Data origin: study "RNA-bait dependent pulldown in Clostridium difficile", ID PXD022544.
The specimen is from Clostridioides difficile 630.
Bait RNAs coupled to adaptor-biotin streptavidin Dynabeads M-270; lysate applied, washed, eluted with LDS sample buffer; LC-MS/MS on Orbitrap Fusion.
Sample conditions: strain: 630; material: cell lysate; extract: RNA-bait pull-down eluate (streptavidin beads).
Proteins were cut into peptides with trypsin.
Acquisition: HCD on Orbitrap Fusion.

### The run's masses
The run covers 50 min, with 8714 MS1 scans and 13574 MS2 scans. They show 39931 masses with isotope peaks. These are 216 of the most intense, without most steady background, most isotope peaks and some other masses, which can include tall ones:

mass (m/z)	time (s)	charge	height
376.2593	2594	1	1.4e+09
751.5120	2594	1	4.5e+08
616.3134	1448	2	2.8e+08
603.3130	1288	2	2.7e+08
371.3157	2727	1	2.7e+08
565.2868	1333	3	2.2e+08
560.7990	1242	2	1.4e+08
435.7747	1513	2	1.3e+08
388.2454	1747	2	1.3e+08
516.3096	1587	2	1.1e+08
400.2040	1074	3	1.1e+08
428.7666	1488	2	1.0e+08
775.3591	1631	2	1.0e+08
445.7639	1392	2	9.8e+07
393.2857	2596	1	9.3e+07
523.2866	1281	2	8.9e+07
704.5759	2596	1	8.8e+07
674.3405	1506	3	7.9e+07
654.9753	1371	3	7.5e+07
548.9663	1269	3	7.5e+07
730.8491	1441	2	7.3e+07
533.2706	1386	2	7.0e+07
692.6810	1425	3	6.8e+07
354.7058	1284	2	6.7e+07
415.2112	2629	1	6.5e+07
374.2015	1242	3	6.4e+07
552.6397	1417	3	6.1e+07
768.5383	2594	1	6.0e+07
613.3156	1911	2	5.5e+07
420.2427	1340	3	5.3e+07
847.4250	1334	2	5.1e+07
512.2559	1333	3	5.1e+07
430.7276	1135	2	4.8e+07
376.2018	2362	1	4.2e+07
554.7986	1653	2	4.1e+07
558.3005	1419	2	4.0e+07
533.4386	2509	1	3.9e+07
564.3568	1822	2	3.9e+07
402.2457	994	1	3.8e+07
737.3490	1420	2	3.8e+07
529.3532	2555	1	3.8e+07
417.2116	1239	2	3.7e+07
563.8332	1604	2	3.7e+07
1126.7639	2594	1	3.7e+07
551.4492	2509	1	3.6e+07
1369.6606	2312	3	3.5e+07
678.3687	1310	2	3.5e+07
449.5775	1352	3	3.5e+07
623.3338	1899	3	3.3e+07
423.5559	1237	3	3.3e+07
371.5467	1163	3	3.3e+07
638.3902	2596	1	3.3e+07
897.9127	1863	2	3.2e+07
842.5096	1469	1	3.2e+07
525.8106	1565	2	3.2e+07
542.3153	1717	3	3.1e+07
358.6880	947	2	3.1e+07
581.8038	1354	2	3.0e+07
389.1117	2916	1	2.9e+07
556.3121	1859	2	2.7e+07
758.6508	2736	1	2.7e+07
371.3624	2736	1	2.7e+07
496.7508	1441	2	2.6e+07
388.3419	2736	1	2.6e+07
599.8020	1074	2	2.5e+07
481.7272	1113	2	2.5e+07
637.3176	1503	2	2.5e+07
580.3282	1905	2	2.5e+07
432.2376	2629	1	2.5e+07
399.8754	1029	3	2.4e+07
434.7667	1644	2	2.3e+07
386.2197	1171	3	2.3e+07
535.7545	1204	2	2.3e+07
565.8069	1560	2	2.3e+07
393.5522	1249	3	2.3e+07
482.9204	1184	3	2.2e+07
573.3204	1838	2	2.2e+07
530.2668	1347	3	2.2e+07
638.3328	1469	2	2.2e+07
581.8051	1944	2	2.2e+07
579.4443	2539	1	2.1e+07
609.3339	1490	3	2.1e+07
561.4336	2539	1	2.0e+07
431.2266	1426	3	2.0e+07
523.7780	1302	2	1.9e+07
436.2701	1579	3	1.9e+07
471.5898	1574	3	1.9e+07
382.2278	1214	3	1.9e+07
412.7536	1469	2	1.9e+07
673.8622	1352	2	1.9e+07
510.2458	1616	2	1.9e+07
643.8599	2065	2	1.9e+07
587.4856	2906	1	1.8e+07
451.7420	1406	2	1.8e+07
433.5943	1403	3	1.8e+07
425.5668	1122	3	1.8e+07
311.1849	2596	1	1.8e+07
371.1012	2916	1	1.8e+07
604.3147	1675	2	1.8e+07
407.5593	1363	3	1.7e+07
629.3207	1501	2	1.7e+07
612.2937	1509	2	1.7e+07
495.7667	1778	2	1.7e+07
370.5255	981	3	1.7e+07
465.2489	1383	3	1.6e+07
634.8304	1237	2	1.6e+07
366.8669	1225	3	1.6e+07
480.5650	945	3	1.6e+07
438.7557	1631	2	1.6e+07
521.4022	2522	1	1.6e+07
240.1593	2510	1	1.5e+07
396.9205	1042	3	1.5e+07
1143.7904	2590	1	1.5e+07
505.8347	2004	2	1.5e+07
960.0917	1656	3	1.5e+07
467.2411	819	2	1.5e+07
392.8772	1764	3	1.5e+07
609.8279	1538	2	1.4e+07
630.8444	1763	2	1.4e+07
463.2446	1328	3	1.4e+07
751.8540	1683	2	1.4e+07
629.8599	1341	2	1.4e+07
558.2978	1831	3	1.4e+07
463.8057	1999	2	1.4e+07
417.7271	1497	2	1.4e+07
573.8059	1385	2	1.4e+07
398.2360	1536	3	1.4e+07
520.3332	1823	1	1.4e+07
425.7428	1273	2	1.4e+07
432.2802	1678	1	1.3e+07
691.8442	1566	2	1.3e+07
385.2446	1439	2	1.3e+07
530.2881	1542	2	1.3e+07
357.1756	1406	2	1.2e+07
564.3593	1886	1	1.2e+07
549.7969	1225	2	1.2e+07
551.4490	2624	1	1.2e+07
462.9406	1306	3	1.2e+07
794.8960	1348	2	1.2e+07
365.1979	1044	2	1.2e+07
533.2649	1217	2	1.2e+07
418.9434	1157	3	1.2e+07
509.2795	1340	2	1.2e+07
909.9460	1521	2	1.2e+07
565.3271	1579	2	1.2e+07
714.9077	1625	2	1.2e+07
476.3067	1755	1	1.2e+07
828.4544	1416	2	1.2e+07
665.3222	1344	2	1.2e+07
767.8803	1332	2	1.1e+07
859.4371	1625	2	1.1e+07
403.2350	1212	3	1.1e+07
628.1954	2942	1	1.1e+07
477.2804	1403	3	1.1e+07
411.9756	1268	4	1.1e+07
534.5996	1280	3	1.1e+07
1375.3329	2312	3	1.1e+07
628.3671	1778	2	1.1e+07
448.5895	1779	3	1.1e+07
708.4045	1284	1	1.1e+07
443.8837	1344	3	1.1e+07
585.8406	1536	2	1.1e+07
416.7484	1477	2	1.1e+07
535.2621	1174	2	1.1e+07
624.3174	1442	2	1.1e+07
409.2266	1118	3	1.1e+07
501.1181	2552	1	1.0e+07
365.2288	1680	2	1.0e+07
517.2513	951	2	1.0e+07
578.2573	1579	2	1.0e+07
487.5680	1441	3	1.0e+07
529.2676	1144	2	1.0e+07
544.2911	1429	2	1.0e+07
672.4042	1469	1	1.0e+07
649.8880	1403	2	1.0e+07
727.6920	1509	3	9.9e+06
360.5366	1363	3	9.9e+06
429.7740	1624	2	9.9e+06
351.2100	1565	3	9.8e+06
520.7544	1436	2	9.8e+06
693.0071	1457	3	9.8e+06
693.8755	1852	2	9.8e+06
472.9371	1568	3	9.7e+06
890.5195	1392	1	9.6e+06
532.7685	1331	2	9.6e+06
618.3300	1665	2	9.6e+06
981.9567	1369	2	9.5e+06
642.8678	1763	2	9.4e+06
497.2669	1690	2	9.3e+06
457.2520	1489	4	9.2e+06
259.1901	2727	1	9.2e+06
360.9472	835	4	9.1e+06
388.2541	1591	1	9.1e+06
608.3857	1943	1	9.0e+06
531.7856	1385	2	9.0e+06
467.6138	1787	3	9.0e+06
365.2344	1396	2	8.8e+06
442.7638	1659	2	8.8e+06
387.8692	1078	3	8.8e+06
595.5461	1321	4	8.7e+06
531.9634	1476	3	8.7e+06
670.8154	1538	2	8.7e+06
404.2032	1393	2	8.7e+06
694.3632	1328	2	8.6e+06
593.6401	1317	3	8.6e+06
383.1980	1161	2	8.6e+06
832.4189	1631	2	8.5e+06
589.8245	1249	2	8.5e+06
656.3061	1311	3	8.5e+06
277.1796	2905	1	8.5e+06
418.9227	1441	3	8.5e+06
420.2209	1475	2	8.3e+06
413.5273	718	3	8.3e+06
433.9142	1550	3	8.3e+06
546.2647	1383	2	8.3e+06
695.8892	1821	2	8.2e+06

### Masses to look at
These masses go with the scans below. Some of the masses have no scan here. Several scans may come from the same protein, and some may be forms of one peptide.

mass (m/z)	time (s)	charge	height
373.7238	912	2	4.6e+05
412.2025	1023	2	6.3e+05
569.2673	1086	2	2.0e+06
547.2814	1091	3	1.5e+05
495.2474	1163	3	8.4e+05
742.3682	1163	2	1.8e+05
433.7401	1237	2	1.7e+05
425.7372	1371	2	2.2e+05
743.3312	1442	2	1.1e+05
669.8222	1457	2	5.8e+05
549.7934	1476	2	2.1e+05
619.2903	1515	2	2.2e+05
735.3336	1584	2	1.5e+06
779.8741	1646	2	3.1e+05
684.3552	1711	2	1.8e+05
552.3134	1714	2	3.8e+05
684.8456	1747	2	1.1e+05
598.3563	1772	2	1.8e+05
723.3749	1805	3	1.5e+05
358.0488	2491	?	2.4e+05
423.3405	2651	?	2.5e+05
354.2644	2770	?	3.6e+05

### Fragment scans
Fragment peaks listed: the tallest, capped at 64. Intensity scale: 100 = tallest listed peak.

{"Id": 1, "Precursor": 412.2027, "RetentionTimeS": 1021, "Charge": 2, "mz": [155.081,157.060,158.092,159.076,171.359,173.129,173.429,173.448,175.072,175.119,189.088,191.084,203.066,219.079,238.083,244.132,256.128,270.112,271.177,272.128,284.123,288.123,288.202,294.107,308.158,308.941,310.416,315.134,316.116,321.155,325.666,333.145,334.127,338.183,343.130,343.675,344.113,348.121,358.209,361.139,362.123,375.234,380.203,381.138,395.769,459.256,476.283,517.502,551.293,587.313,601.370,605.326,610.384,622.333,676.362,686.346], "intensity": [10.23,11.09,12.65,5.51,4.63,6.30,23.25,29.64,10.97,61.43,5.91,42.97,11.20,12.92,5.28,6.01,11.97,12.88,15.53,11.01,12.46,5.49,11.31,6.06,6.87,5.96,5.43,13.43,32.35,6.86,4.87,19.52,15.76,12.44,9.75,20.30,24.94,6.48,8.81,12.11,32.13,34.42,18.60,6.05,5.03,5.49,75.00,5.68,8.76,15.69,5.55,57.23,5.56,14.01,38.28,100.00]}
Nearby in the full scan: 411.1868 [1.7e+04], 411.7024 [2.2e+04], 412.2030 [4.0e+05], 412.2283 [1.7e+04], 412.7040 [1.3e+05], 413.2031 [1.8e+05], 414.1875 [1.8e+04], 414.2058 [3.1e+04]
Proposed peptide: M[+15.9949]AETSLR
Estimated confidence: very strong
Source protein: Beta-ketoacyl-[acyl-carrier-protein] synthase III (fabH, Q18B40)
Peak labels: 155.081 b2-CH4SO, 158.092 y1-NH3, 175.119 y1, 189.088 internal TS, 191.084 a2, 219.079 b2, 271.177 y2-NH3, 284.123 b3-CH4SO, 288.202 y2, 348.121 b3, 358.209 y3-NH3, 375.234 y3, 380.203 p-CH4SO++, 459.256 y4-NH3, 476.283 y4, 587.313 y5-H2O, 605.326 y5, 676.362 y6

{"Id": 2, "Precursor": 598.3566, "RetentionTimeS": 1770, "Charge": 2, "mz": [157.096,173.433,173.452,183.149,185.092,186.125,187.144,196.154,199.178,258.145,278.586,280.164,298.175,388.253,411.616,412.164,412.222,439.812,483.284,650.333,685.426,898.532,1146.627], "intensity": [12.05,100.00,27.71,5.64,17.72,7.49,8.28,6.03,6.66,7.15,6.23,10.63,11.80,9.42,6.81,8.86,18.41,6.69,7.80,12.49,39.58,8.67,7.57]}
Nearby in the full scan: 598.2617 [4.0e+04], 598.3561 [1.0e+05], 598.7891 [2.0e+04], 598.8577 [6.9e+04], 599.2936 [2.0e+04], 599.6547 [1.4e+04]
Proposed peptide: SPLNVPSIIQK
Estimated confidence: very strong
Source protein: ABC-type transport system, sulfonate-family extracellular solute-binding protein (ssuA2, Q184I1)
Peak labels: 157.096 a2, 185.092 b2, 258.145 y2-NH3, 280.164 b3-H2O, 298.175 b3, 388.253 y3, 412.222 b4, 685.426 y6, 898.532 y8

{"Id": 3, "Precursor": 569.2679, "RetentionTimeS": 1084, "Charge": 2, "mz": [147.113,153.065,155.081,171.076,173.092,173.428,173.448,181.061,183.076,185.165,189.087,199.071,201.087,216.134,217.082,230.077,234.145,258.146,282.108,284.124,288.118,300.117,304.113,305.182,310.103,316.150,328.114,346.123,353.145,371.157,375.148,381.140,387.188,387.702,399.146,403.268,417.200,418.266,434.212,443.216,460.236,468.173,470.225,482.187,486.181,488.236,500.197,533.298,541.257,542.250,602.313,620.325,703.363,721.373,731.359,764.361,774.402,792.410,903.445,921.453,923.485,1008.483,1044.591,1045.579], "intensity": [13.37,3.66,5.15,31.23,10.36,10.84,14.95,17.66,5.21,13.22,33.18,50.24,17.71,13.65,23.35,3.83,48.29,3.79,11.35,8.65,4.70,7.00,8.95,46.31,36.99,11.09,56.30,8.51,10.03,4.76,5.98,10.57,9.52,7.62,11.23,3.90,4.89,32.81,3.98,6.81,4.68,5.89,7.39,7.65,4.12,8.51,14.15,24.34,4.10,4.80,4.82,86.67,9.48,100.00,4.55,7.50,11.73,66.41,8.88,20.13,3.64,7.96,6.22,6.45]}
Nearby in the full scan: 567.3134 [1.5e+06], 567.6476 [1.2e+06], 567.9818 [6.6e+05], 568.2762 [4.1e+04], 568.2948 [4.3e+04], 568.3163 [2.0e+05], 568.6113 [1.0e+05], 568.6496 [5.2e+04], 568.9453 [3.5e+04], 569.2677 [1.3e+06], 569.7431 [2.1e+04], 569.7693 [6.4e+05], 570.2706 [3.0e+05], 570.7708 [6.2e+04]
Proposed peptide: ESEATSDLASK
Estimated confidence: very strong
Source protein: Beta-ketoacyl-[acyl-carrier-protein] synthase III (fabH, Q18B40)
Peak labels: 147.113 y1, 155.081 internal AT-H2O, 173.092 internal AT, 183.076 internal EA-H2O, 189.087 a2, 199.071 b2-H2O, 201.087 internal EA, 216.134 y2-H2O, 217.082 b2, 234.145 y2, 258.146 y5-H2O++, 288.118 internal SEA, 304.113 internal TSD, 305.182 y3, 316.150 internal SDL, 328.114 b3-H2O, 346.123 b3, 387.188 internal SDLA, 387.702 y8-H2O++, 417.200 internal TSDL, 418.266 y4, 500.197 b5-H2O, 533.298 y5, 602.313 y6-H2O, 620.325 y6, 703.363 y7-H2O, 721.373 y7, 774.402 y8-H2O, 792.410 y8, 903.445 y9-H2O, 921.453 y9, 1008.483 y10

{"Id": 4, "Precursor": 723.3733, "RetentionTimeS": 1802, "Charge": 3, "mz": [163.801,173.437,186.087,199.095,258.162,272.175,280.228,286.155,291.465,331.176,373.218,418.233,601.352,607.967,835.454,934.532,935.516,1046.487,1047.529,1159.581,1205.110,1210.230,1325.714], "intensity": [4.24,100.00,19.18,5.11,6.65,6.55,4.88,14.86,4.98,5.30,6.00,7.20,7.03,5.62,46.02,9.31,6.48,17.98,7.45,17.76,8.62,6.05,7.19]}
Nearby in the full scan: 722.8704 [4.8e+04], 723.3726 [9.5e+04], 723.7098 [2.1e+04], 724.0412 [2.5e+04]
Proposed peptide: ANLNTTDIDYLVPHQANIR
Estimated confidence: strong
Source protein: Beta-ketoacyl-[acyl-carrier-protein] synthase III (fabH, Q18B40)
Peak labels: 186.087 b2, 418.233 y7++, 601.352 y5, 835.454 y7, 934.532 y8, 1325.714 y11

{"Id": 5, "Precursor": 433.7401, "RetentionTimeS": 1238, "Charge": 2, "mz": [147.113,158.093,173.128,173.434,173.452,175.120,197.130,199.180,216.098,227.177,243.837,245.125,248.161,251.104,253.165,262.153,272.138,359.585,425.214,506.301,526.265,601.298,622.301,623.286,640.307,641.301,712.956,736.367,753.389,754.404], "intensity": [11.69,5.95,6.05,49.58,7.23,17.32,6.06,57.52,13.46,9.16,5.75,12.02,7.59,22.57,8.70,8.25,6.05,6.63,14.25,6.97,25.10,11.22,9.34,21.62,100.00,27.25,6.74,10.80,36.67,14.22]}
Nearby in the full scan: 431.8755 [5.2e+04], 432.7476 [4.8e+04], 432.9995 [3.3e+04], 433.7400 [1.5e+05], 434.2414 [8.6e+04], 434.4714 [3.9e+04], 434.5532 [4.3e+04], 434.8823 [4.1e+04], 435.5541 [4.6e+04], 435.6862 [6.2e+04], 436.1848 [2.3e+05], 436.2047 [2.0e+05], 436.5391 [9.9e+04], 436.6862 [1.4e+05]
Proposed peptide: ILNTYSR
Estimated confidence: very strong
Source protein: ABC-type transport system, sulfonate-family extracellular solute-binding protein (ssuA2, Q184I1)
Peak labels: 158.093 y1-NH3, 175.120 y1, 199.180 a2, 216.098 internal NT, 227.177 b2, 245.125 y2-NH3, 251.104 internal YS, 262.153 y2, 425.214 y3, 526.265 y4, 622.301 y5-H2O, 623.286 y5-NH3, 640.307 y5, 736.367 y6-NH3, 753.389 y6

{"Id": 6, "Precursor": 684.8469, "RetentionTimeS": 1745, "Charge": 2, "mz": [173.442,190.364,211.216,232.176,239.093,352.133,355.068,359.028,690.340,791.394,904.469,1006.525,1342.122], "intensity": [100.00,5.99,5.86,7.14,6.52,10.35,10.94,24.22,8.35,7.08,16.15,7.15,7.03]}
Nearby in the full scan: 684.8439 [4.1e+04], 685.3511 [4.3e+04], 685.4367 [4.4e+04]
Proposed peptide: GFM[+15.9949]ILTN[+0.9840]NNSIK
Estimated confidence: very weak
Close rivals: GFM[+15.9949]ILTNNN[+0.9840]SIK [very weak]; GFM[+15.9949]ILTNN[+0.9840]NSIK [very weak]
Source protein: ABC-type transport system, sulfonate-family extracellular solute-binding protein (ssuA2, Q184I1)
Peak labels under the best match: 352.133 b3, 690.340 y6, 791.394 y7, 904.469 y8

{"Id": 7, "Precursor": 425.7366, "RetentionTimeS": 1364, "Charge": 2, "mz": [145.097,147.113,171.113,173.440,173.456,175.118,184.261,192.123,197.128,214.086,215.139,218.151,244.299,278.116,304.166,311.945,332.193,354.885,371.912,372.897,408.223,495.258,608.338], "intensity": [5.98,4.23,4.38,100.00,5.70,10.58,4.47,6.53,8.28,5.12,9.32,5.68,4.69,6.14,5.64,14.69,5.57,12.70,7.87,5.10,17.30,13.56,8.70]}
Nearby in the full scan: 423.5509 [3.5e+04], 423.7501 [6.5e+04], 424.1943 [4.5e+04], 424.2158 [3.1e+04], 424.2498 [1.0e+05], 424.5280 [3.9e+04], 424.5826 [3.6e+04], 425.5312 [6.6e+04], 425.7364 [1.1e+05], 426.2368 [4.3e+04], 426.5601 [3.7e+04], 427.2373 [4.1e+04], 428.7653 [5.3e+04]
Proposed peptide: ELIYNAK
Estimated confidence: strong
Source protein: ABC-type transport system, sulfonate-family extracellular solute-binding protein (ssuA2, Q184I1)
Peak labels: 147.113 y1, 215.139 a2, 218.151 y2, 332.193 y3, 495.258 y4, 608.338 y5

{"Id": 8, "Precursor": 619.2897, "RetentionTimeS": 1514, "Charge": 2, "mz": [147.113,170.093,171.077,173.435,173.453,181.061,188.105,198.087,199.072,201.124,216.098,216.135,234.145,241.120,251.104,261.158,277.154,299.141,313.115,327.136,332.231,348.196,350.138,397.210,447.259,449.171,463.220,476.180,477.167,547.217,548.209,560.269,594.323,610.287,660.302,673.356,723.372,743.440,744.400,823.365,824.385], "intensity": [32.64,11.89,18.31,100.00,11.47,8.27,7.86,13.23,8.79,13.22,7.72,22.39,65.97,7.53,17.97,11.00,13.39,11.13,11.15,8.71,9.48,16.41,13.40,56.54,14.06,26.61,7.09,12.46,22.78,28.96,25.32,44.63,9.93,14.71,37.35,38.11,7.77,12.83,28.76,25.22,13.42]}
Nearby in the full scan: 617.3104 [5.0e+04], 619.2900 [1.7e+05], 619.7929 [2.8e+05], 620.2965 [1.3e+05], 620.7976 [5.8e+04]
Proposed peptide: QSDYALYYSK
Estimated confidence: very strong
Source protein: Diguanylate kinase signaling protein (CD630_33650, Q180L1)
Peak labels: 147.113 y1, 188.105 a2, 198.087 b2-H2O, 199.072 b2-NH3, 216.098 b2, 216.135 y2-H2O, 234.145 y2, 251.104 internal YS, 277.154 internal LY, 299.141 internal YY-CO, 313.115 b3-H2O, 327.136 internal YY, 350.138 internal DYA, 397.210 y3, 463.220 internal DYAL, 476.180 b4-H2O, 477.167 b4-NH3, 547.217 b5-H2O, 560.269 y4, 610.287 p-H2O++, 660.302 b6-H2O, 673.356 y5, 744.400 y6, 823.365 b7-H2O

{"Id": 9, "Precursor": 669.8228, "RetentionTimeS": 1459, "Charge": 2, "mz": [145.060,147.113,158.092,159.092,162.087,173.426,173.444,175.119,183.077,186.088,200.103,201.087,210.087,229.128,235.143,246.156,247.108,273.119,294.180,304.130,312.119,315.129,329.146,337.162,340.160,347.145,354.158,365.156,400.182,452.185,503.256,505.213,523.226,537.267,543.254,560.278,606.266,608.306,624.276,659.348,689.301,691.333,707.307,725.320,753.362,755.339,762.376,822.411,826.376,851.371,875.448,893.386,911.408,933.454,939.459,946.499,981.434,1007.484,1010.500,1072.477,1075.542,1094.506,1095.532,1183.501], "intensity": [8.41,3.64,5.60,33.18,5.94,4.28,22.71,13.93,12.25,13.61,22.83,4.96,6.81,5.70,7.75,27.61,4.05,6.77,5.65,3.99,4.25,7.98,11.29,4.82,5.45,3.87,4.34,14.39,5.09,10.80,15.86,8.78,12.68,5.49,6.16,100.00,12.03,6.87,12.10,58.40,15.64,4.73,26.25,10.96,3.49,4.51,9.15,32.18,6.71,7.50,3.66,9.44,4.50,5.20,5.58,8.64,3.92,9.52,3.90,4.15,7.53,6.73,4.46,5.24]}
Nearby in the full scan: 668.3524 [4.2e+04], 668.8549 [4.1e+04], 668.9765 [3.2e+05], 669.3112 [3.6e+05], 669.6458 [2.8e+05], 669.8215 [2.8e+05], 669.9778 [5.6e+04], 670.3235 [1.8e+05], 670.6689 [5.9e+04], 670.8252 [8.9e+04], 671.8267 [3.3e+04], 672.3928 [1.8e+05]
Proposed peptide: AQEALAM[+15.9949]ANEFK
Estimated confidence: strong
Source protein: Diguanylate kinase signaling protein (CD630_33650, Q180L1)
Peak labels: 147.113 y1, 183.077 b2-NH3, 200.103 b2, 294.180 y2, 312.119 b3-NH3, 329.146 b3, 400.182 b4, 537.267 y4, 608.306 y5, 755.339 y6, 762.376 y7-CH4SO, 826.376 y7, 939.459 y8, 946.499 y9-CH4SO, 1010.500 y9, 1075.542 y10-CH4SO

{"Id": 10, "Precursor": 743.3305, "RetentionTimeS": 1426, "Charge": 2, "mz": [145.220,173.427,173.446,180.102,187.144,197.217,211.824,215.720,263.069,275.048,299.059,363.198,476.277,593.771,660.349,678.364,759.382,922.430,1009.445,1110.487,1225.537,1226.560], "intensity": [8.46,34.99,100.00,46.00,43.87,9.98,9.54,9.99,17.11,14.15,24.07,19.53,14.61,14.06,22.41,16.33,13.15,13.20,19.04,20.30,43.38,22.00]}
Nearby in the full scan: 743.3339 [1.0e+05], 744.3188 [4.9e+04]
Proposed peptide: IM[+15.9949]DTSDEW[+15.9949]ISTR
Estimated confidence: strong
Source protein: Beta-ketoacyl-[acyl-carrier-protein] synthase III (fabH, Q18B40)
Peak labels: 363.198 y3, 476.277 y4, 660.349 y5-H2O, 678.364 y5, 922.430 y7, 1009.445 y8, 1110.487 y9, 1225.537 y10

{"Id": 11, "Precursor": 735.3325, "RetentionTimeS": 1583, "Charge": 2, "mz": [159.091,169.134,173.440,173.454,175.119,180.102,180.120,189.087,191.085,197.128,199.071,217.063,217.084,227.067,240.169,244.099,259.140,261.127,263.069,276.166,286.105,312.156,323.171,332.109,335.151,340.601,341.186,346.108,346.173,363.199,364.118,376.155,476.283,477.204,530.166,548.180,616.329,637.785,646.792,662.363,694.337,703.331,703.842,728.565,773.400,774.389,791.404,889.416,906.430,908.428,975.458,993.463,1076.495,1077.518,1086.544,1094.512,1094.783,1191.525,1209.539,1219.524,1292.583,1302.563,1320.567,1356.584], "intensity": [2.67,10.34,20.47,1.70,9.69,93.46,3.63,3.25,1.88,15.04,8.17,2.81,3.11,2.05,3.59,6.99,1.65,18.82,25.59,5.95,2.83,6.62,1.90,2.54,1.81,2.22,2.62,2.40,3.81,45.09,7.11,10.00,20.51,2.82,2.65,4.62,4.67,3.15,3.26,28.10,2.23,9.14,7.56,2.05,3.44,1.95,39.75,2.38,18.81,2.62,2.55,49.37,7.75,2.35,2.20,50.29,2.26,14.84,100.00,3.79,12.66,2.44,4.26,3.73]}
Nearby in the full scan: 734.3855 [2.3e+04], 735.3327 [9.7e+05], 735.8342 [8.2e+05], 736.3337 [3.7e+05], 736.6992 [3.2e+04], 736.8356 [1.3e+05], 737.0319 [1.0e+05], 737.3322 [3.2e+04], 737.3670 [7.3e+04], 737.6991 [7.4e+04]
Compared with scan 10, this peptide measures about 16.00 Da lighter. The peaks in common include that scan's y3 and y4. Shifted by that mass: that scan's y5 to 662.363, y7 to 906.430, y8 to 993.463, y9 to 1094.512, y10 to 1209.539.
Proposed peptide: IM[+15.9949]DTSDEWISTR
Estimated confidence: very strong
Source protein: Beta-ketoacyl-[acyl-carrier-protein] synthase III (fabH, Q18B40)
Peak labels: 159.091 Imm-W, 175.119 y1, 189.087 internal TS, 197.128 b2-CH4SO, 199.071 internal DT-H2O, 217.084 internal DT, 259.140 y2-NH3, 261.127 b2, 263.069 internal M[+15.9949]D, 276.166 y2, 312.156 b3-CH4SO, 332.109 internal SDE, 346.108 internal M[+15.9949]DT-H2O, 346.173 y3-NH3, 363.199 y3, 364.118 internal M[+15.9949]DT, 376.155 b3, 476.283 y4, 477.204 b4, 662.363 y5, 703.331 p-CH4SO++, 773.400 y6-H2O, 791.404 y6, 906.430 y7, 975.458 y8-H2O, 993.463 y8, 1076.495 y9-H2O, 1094.512 y9, 1191.525 y10-H2O, 1209.539 y10, 1292.583 y11-CH4SO, 1356.584 y11

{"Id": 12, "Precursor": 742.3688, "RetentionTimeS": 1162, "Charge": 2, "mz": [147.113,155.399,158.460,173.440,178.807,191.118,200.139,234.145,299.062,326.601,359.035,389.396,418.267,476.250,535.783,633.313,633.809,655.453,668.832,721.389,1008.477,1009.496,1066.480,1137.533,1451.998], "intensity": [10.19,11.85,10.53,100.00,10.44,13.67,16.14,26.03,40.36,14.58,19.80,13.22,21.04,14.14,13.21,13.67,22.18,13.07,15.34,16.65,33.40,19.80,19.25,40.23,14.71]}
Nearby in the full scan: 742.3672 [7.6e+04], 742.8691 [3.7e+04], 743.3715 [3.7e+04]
Against scan 3, this peptide measures about 346.20 Da heavier. Shared peaks include scan 3's y1, y2, y4 and y10.
Proposed peptide: FAKESEATSDLASK
Estimated confidence: very strong
Source protein: Beta-ketoacyl-[acyl-carrier-protein] synthase III (fabH, Q18B40)
Peak labels: 147.113 y1, 191.118 a2, 234.145 y2, 418.267 y4, 476.250 b4, 633.313 y12++, 668.832 y13++, 1008.477 y10, 1066.480 b10, 1137.533 y11

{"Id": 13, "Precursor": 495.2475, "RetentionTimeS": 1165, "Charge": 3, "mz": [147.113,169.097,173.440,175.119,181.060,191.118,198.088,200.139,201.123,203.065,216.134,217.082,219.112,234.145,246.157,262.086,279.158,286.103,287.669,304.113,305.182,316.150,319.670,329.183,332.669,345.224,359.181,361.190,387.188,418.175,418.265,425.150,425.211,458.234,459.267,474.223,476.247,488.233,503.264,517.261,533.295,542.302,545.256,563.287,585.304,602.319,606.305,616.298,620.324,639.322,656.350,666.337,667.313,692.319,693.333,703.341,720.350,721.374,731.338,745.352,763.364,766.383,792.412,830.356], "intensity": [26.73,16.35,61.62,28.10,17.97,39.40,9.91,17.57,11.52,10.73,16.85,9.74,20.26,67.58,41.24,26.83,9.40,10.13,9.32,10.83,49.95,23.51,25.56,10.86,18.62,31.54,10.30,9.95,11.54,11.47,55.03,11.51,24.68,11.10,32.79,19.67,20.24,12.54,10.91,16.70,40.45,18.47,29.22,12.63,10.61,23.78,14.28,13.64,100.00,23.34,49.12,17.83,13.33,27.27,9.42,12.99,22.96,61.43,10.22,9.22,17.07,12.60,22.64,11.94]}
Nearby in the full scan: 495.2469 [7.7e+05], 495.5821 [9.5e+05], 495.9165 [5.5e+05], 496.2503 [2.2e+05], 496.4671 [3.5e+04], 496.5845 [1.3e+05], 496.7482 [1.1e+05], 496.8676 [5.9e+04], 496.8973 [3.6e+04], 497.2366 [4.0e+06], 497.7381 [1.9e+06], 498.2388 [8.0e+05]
Same neutral mass as scan 12, at another charge and at about the same time. Shared peaks include that scan's b4, y1, y2 and y4.
Proposed peptide: FAKESEATSDLASK
Estimated confidence: very strong
Source protein: Beta-ketoacyl-[acyl-carrier-protein] synthase III (fabH, Q18B40)
Peak labels: 147.113 y1, 191.118 a2, 200.139 internal AK, 201.123 y4-NH3++, 203.065 internal SD, 216.134 y2-H2O, 217.082 internal ES, 219.112 b2, 234.145 y2, 286.103 internal TSD-H2O, 304.113 internal TSD, 305.182 y3, 316.150 internal SDL, 329.183 internal AKE, 361.190 y7++, 387.188 internal SDLA, 418.265 y4, 458.234 b4-H2O, 474.223 internal KESE, 476.247 b4, 533.295 y5, 563.287 b5, 602.319 y6-H2O, 620.324 y6, 692.319 b6, 721.374 y7, 745.352 b7-H2O, 763.364 b7, 792.412 y8
Looks chimeric with: LKNM[+15.9949]YVNM[+15.9949]NVAR/3 at m/z 495.58, with 175.119 y1, 246.157 y2, 345.224 y3, 459.267 y4, 503.264 b4, 606.305 y5, 720.350 y6

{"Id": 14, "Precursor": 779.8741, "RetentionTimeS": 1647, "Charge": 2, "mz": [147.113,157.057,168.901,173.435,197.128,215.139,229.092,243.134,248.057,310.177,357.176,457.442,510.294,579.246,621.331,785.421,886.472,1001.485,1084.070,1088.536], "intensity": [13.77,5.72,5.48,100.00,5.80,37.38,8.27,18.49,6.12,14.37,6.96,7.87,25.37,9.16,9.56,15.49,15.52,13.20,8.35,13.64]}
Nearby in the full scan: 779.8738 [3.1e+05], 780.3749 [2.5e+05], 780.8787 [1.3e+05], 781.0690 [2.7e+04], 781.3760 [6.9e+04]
Proposed peptide: LENNSDTFQSLYK
Estimated confidence: very strong
Source protein: Diguanylate kinase signaling protein (CD630_33650, Q180L1)
Peak labels: 147.113 y1, 215.139 a2, 229.092 internal NN, 243.134 b2, 310.177 y2, 357.176 b3, 510.294 y4, 621.331 y5-NH3, 785.421 y6, 886.472 y7, 1001.485 y8, 1088.536 y9

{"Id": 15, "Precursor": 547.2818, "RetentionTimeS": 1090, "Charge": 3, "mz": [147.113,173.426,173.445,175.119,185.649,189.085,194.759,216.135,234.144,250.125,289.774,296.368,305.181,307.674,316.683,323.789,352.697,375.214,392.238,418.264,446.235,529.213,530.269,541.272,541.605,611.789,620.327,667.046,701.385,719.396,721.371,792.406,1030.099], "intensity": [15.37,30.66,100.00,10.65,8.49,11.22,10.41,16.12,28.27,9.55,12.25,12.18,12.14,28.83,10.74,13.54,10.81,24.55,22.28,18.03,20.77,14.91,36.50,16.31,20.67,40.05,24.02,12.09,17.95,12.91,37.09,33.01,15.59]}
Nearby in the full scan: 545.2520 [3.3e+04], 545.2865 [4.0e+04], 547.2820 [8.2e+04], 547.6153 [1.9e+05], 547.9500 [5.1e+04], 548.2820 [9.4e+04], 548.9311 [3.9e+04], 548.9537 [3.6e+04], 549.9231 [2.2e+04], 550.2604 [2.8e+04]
Compared with scan 12, the neutral mass is about 156.10 Da heavier. Shared peaks include that scan's y1, y2 and y4.
Proposed peptide: RFAKESEATSDLASK
Estimated confidence: very strong
Source protein: Beta-ketoacyl-[acyl-carrier-protein] synthase III (fabH, Q18B40)
Peak labels: 147.113 y1, 189.085 internal TS, 216.135 y2-H2O, 234.144 y2, 305.181 y3, 307.674 b5-H2O++, 316.683 b5++, 375.214 b3, 418.264 y4, 541.272 p-H2O+++, 541.605 p-NH3+++, 611.789 b11++, 620.327 y6, 721.371 y7, 792.406 y8

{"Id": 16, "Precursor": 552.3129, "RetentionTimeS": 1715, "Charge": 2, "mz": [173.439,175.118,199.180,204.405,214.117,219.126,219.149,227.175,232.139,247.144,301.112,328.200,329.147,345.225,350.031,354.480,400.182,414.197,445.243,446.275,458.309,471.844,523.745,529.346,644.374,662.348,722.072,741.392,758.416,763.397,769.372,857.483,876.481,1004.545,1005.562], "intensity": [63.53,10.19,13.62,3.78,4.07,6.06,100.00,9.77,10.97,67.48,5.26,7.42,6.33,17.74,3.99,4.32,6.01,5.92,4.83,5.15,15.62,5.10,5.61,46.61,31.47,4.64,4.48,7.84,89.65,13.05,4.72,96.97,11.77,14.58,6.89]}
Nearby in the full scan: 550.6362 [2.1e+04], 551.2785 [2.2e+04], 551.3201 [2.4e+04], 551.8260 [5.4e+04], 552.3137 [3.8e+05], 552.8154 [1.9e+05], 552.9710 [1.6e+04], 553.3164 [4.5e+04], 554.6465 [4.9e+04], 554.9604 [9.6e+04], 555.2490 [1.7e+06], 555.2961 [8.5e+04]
Proposed peptide: VFVNDAIIGR
Estimated confidence: very strong
Source protein: Diguanylate kinase signaling protein (CD630_33650, Q180L1)
Peak labels: 175.118 y1, 199.180 internal II-CO, 214.117 internal VN, 219.149 a2, 227.175 internal II, 232.139 y2, 247.144 b2, 301.112 internal NDA, 328.200 b3-H2O, 329.147 internal VND, 345.225 y3, 400.182 internal VNDA, 414.197 internal NDAI, 458.309 y4, 529.346 y5, 644.374 y6, 741.392 b7-H2O, 758.416 y7, 857.483 y8, 1004.545 y9

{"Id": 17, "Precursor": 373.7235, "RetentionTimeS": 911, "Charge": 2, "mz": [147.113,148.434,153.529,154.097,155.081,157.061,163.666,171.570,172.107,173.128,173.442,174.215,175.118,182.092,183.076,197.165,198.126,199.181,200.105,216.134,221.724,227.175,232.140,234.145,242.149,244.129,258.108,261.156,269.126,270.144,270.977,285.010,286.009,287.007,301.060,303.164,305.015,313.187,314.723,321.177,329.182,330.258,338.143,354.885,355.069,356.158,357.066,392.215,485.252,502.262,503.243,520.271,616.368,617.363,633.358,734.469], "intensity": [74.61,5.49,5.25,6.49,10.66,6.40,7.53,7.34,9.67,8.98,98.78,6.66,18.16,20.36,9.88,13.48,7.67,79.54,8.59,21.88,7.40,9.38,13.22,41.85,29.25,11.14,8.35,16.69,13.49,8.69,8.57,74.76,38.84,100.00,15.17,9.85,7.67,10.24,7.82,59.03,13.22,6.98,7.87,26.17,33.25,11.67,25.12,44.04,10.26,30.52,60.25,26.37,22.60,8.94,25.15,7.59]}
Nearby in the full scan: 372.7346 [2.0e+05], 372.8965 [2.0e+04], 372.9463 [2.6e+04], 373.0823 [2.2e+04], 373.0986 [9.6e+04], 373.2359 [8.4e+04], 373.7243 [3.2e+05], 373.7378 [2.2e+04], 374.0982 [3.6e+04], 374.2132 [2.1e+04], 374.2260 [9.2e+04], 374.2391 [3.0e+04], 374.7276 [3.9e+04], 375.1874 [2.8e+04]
Proposed peptide: IIQASSK
Estimated confidence: very strong
Source protein: Beta-ketoacyl-[acyl-carrier-protein] synthase III (fabH, Q18B40)
Peak labels: 147.113 y1, 199.181 a2, 216.134 y2-H2O, 227.175 b2, 234.145 y2, 303.164 y3-H2O, 313.187 internal IQA, 321.177 y3, 392.215 y4, 502.262 y5-H2O, 503.243 y5-NH3, 520.271 y5, 633.358 y6

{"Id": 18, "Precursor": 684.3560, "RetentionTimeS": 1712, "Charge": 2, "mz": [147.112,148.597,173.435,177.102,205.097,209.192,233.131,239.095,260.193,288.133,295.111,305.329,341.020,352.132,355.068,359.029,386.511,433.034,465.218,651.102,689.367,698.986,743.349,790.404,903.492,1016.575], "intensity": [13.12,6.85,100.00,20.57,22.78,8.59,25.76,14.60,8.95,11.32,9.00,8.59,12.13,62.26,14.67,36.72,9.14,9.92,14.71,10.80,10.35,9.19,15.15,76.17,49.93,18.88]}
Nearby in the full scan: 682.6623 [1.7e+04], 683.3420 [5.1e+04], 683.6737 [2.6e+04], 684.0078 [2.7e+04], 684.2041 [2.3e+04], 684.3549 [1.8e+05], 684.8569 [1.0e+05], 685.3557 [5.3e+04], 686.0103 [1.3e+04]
Proposed peptide: GFM[+15.9949]ILTNNNSIK
Estimated confidence: very strong
Source protein: ABC-type transport system, sulfonate-family extracellular solute-binding protein (ssuA2, Q184I1)
Peak labels: 147.112 y1, 177.102 a2, 205.097 b2, 260.193 y2, 288.133 b3-CH4SO, 295.111 internal FM[+15.9949], 352.132 b3, 465.218 b4, 689.367 y6, 790.404 y7, 903.492 y8, 1016.575 y9

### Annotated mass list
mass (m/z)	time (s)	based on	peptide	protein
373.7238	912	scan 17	IIQASSK	fabH
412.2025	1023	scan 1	M[+15.9949]AETSLR	fabH
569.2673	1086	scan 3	ESEATSDLASK	fabH
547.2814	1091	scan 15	RFAKESEATSDLASK	fabH
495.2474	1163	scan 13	FAKESEATSDLASK	fabH
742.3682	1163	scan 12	FAKESEATSDLASK	fabH
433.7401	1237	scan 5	ILNTYSR	ssuA2
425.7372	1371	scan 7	ELIYNAK	ssuA2
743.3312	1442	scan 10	IM[+15.9949]DTSDEW[+15.9949]ISTR	fabH
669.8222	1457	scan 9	AQEALAM[+15.9949]ANEFK	Diguanylate kinase signaling protein (Q180L1)
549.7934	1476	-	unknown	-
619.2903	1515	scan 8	QSDYALYYSK	Diguanylate kinase signaling protein (Q180L1)
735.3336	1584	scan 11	IM[+15.9949]DTSDEWISTR	fabH
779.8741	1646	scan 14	LENNSDTFQSLYK	Diguanylate kinase signaling protein (Q180L1)
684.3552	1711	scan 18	GFM[+15.9949]ILTNNNSIK	ssuA2
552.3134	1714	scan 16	VFVNDAIIGR	Diguanylate kinase signaling protein (Q180L1)
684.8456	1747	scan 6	GFM[+15.9949]ILTN[+0.9840]NNSIK (site uncertain)	ssuA2
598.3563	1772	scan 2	SPLNVPSIIQK	ssuA2
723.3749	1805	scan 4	ANLNTTDIDYLVPHQANIR	fabH
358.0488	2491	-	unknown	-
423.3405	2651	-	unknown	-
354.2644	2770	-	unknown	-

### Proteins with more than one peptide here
- Scans 1, 3, 4, 10, 11, 12, 13, 15 and 17: 7 peptides of Beta-ketoacyl-[acyl-carrier-protein] synthase III (fabH, Q18B40). These scans cover residues 27-38, 45-59, 229-235 and 240-265 of its 328 residues.
- Scans 2, 5, 6, 7 and 18: 4 peptides of ABC-type transport system, sulfonate-family extracellular solute-binding protein (ssuA2, Q184I1). These scans cover residues 42-52, 111-117, 121-132 and 313-319 of its 319 residues.
- Scans 8, 9, 14 and 16: 4 peptides of Diguanylate kinase signaling protein (CD630_33650, Q180L1). These scans cover residues 156-167, 234-243 and 286-308 of its 318 residues.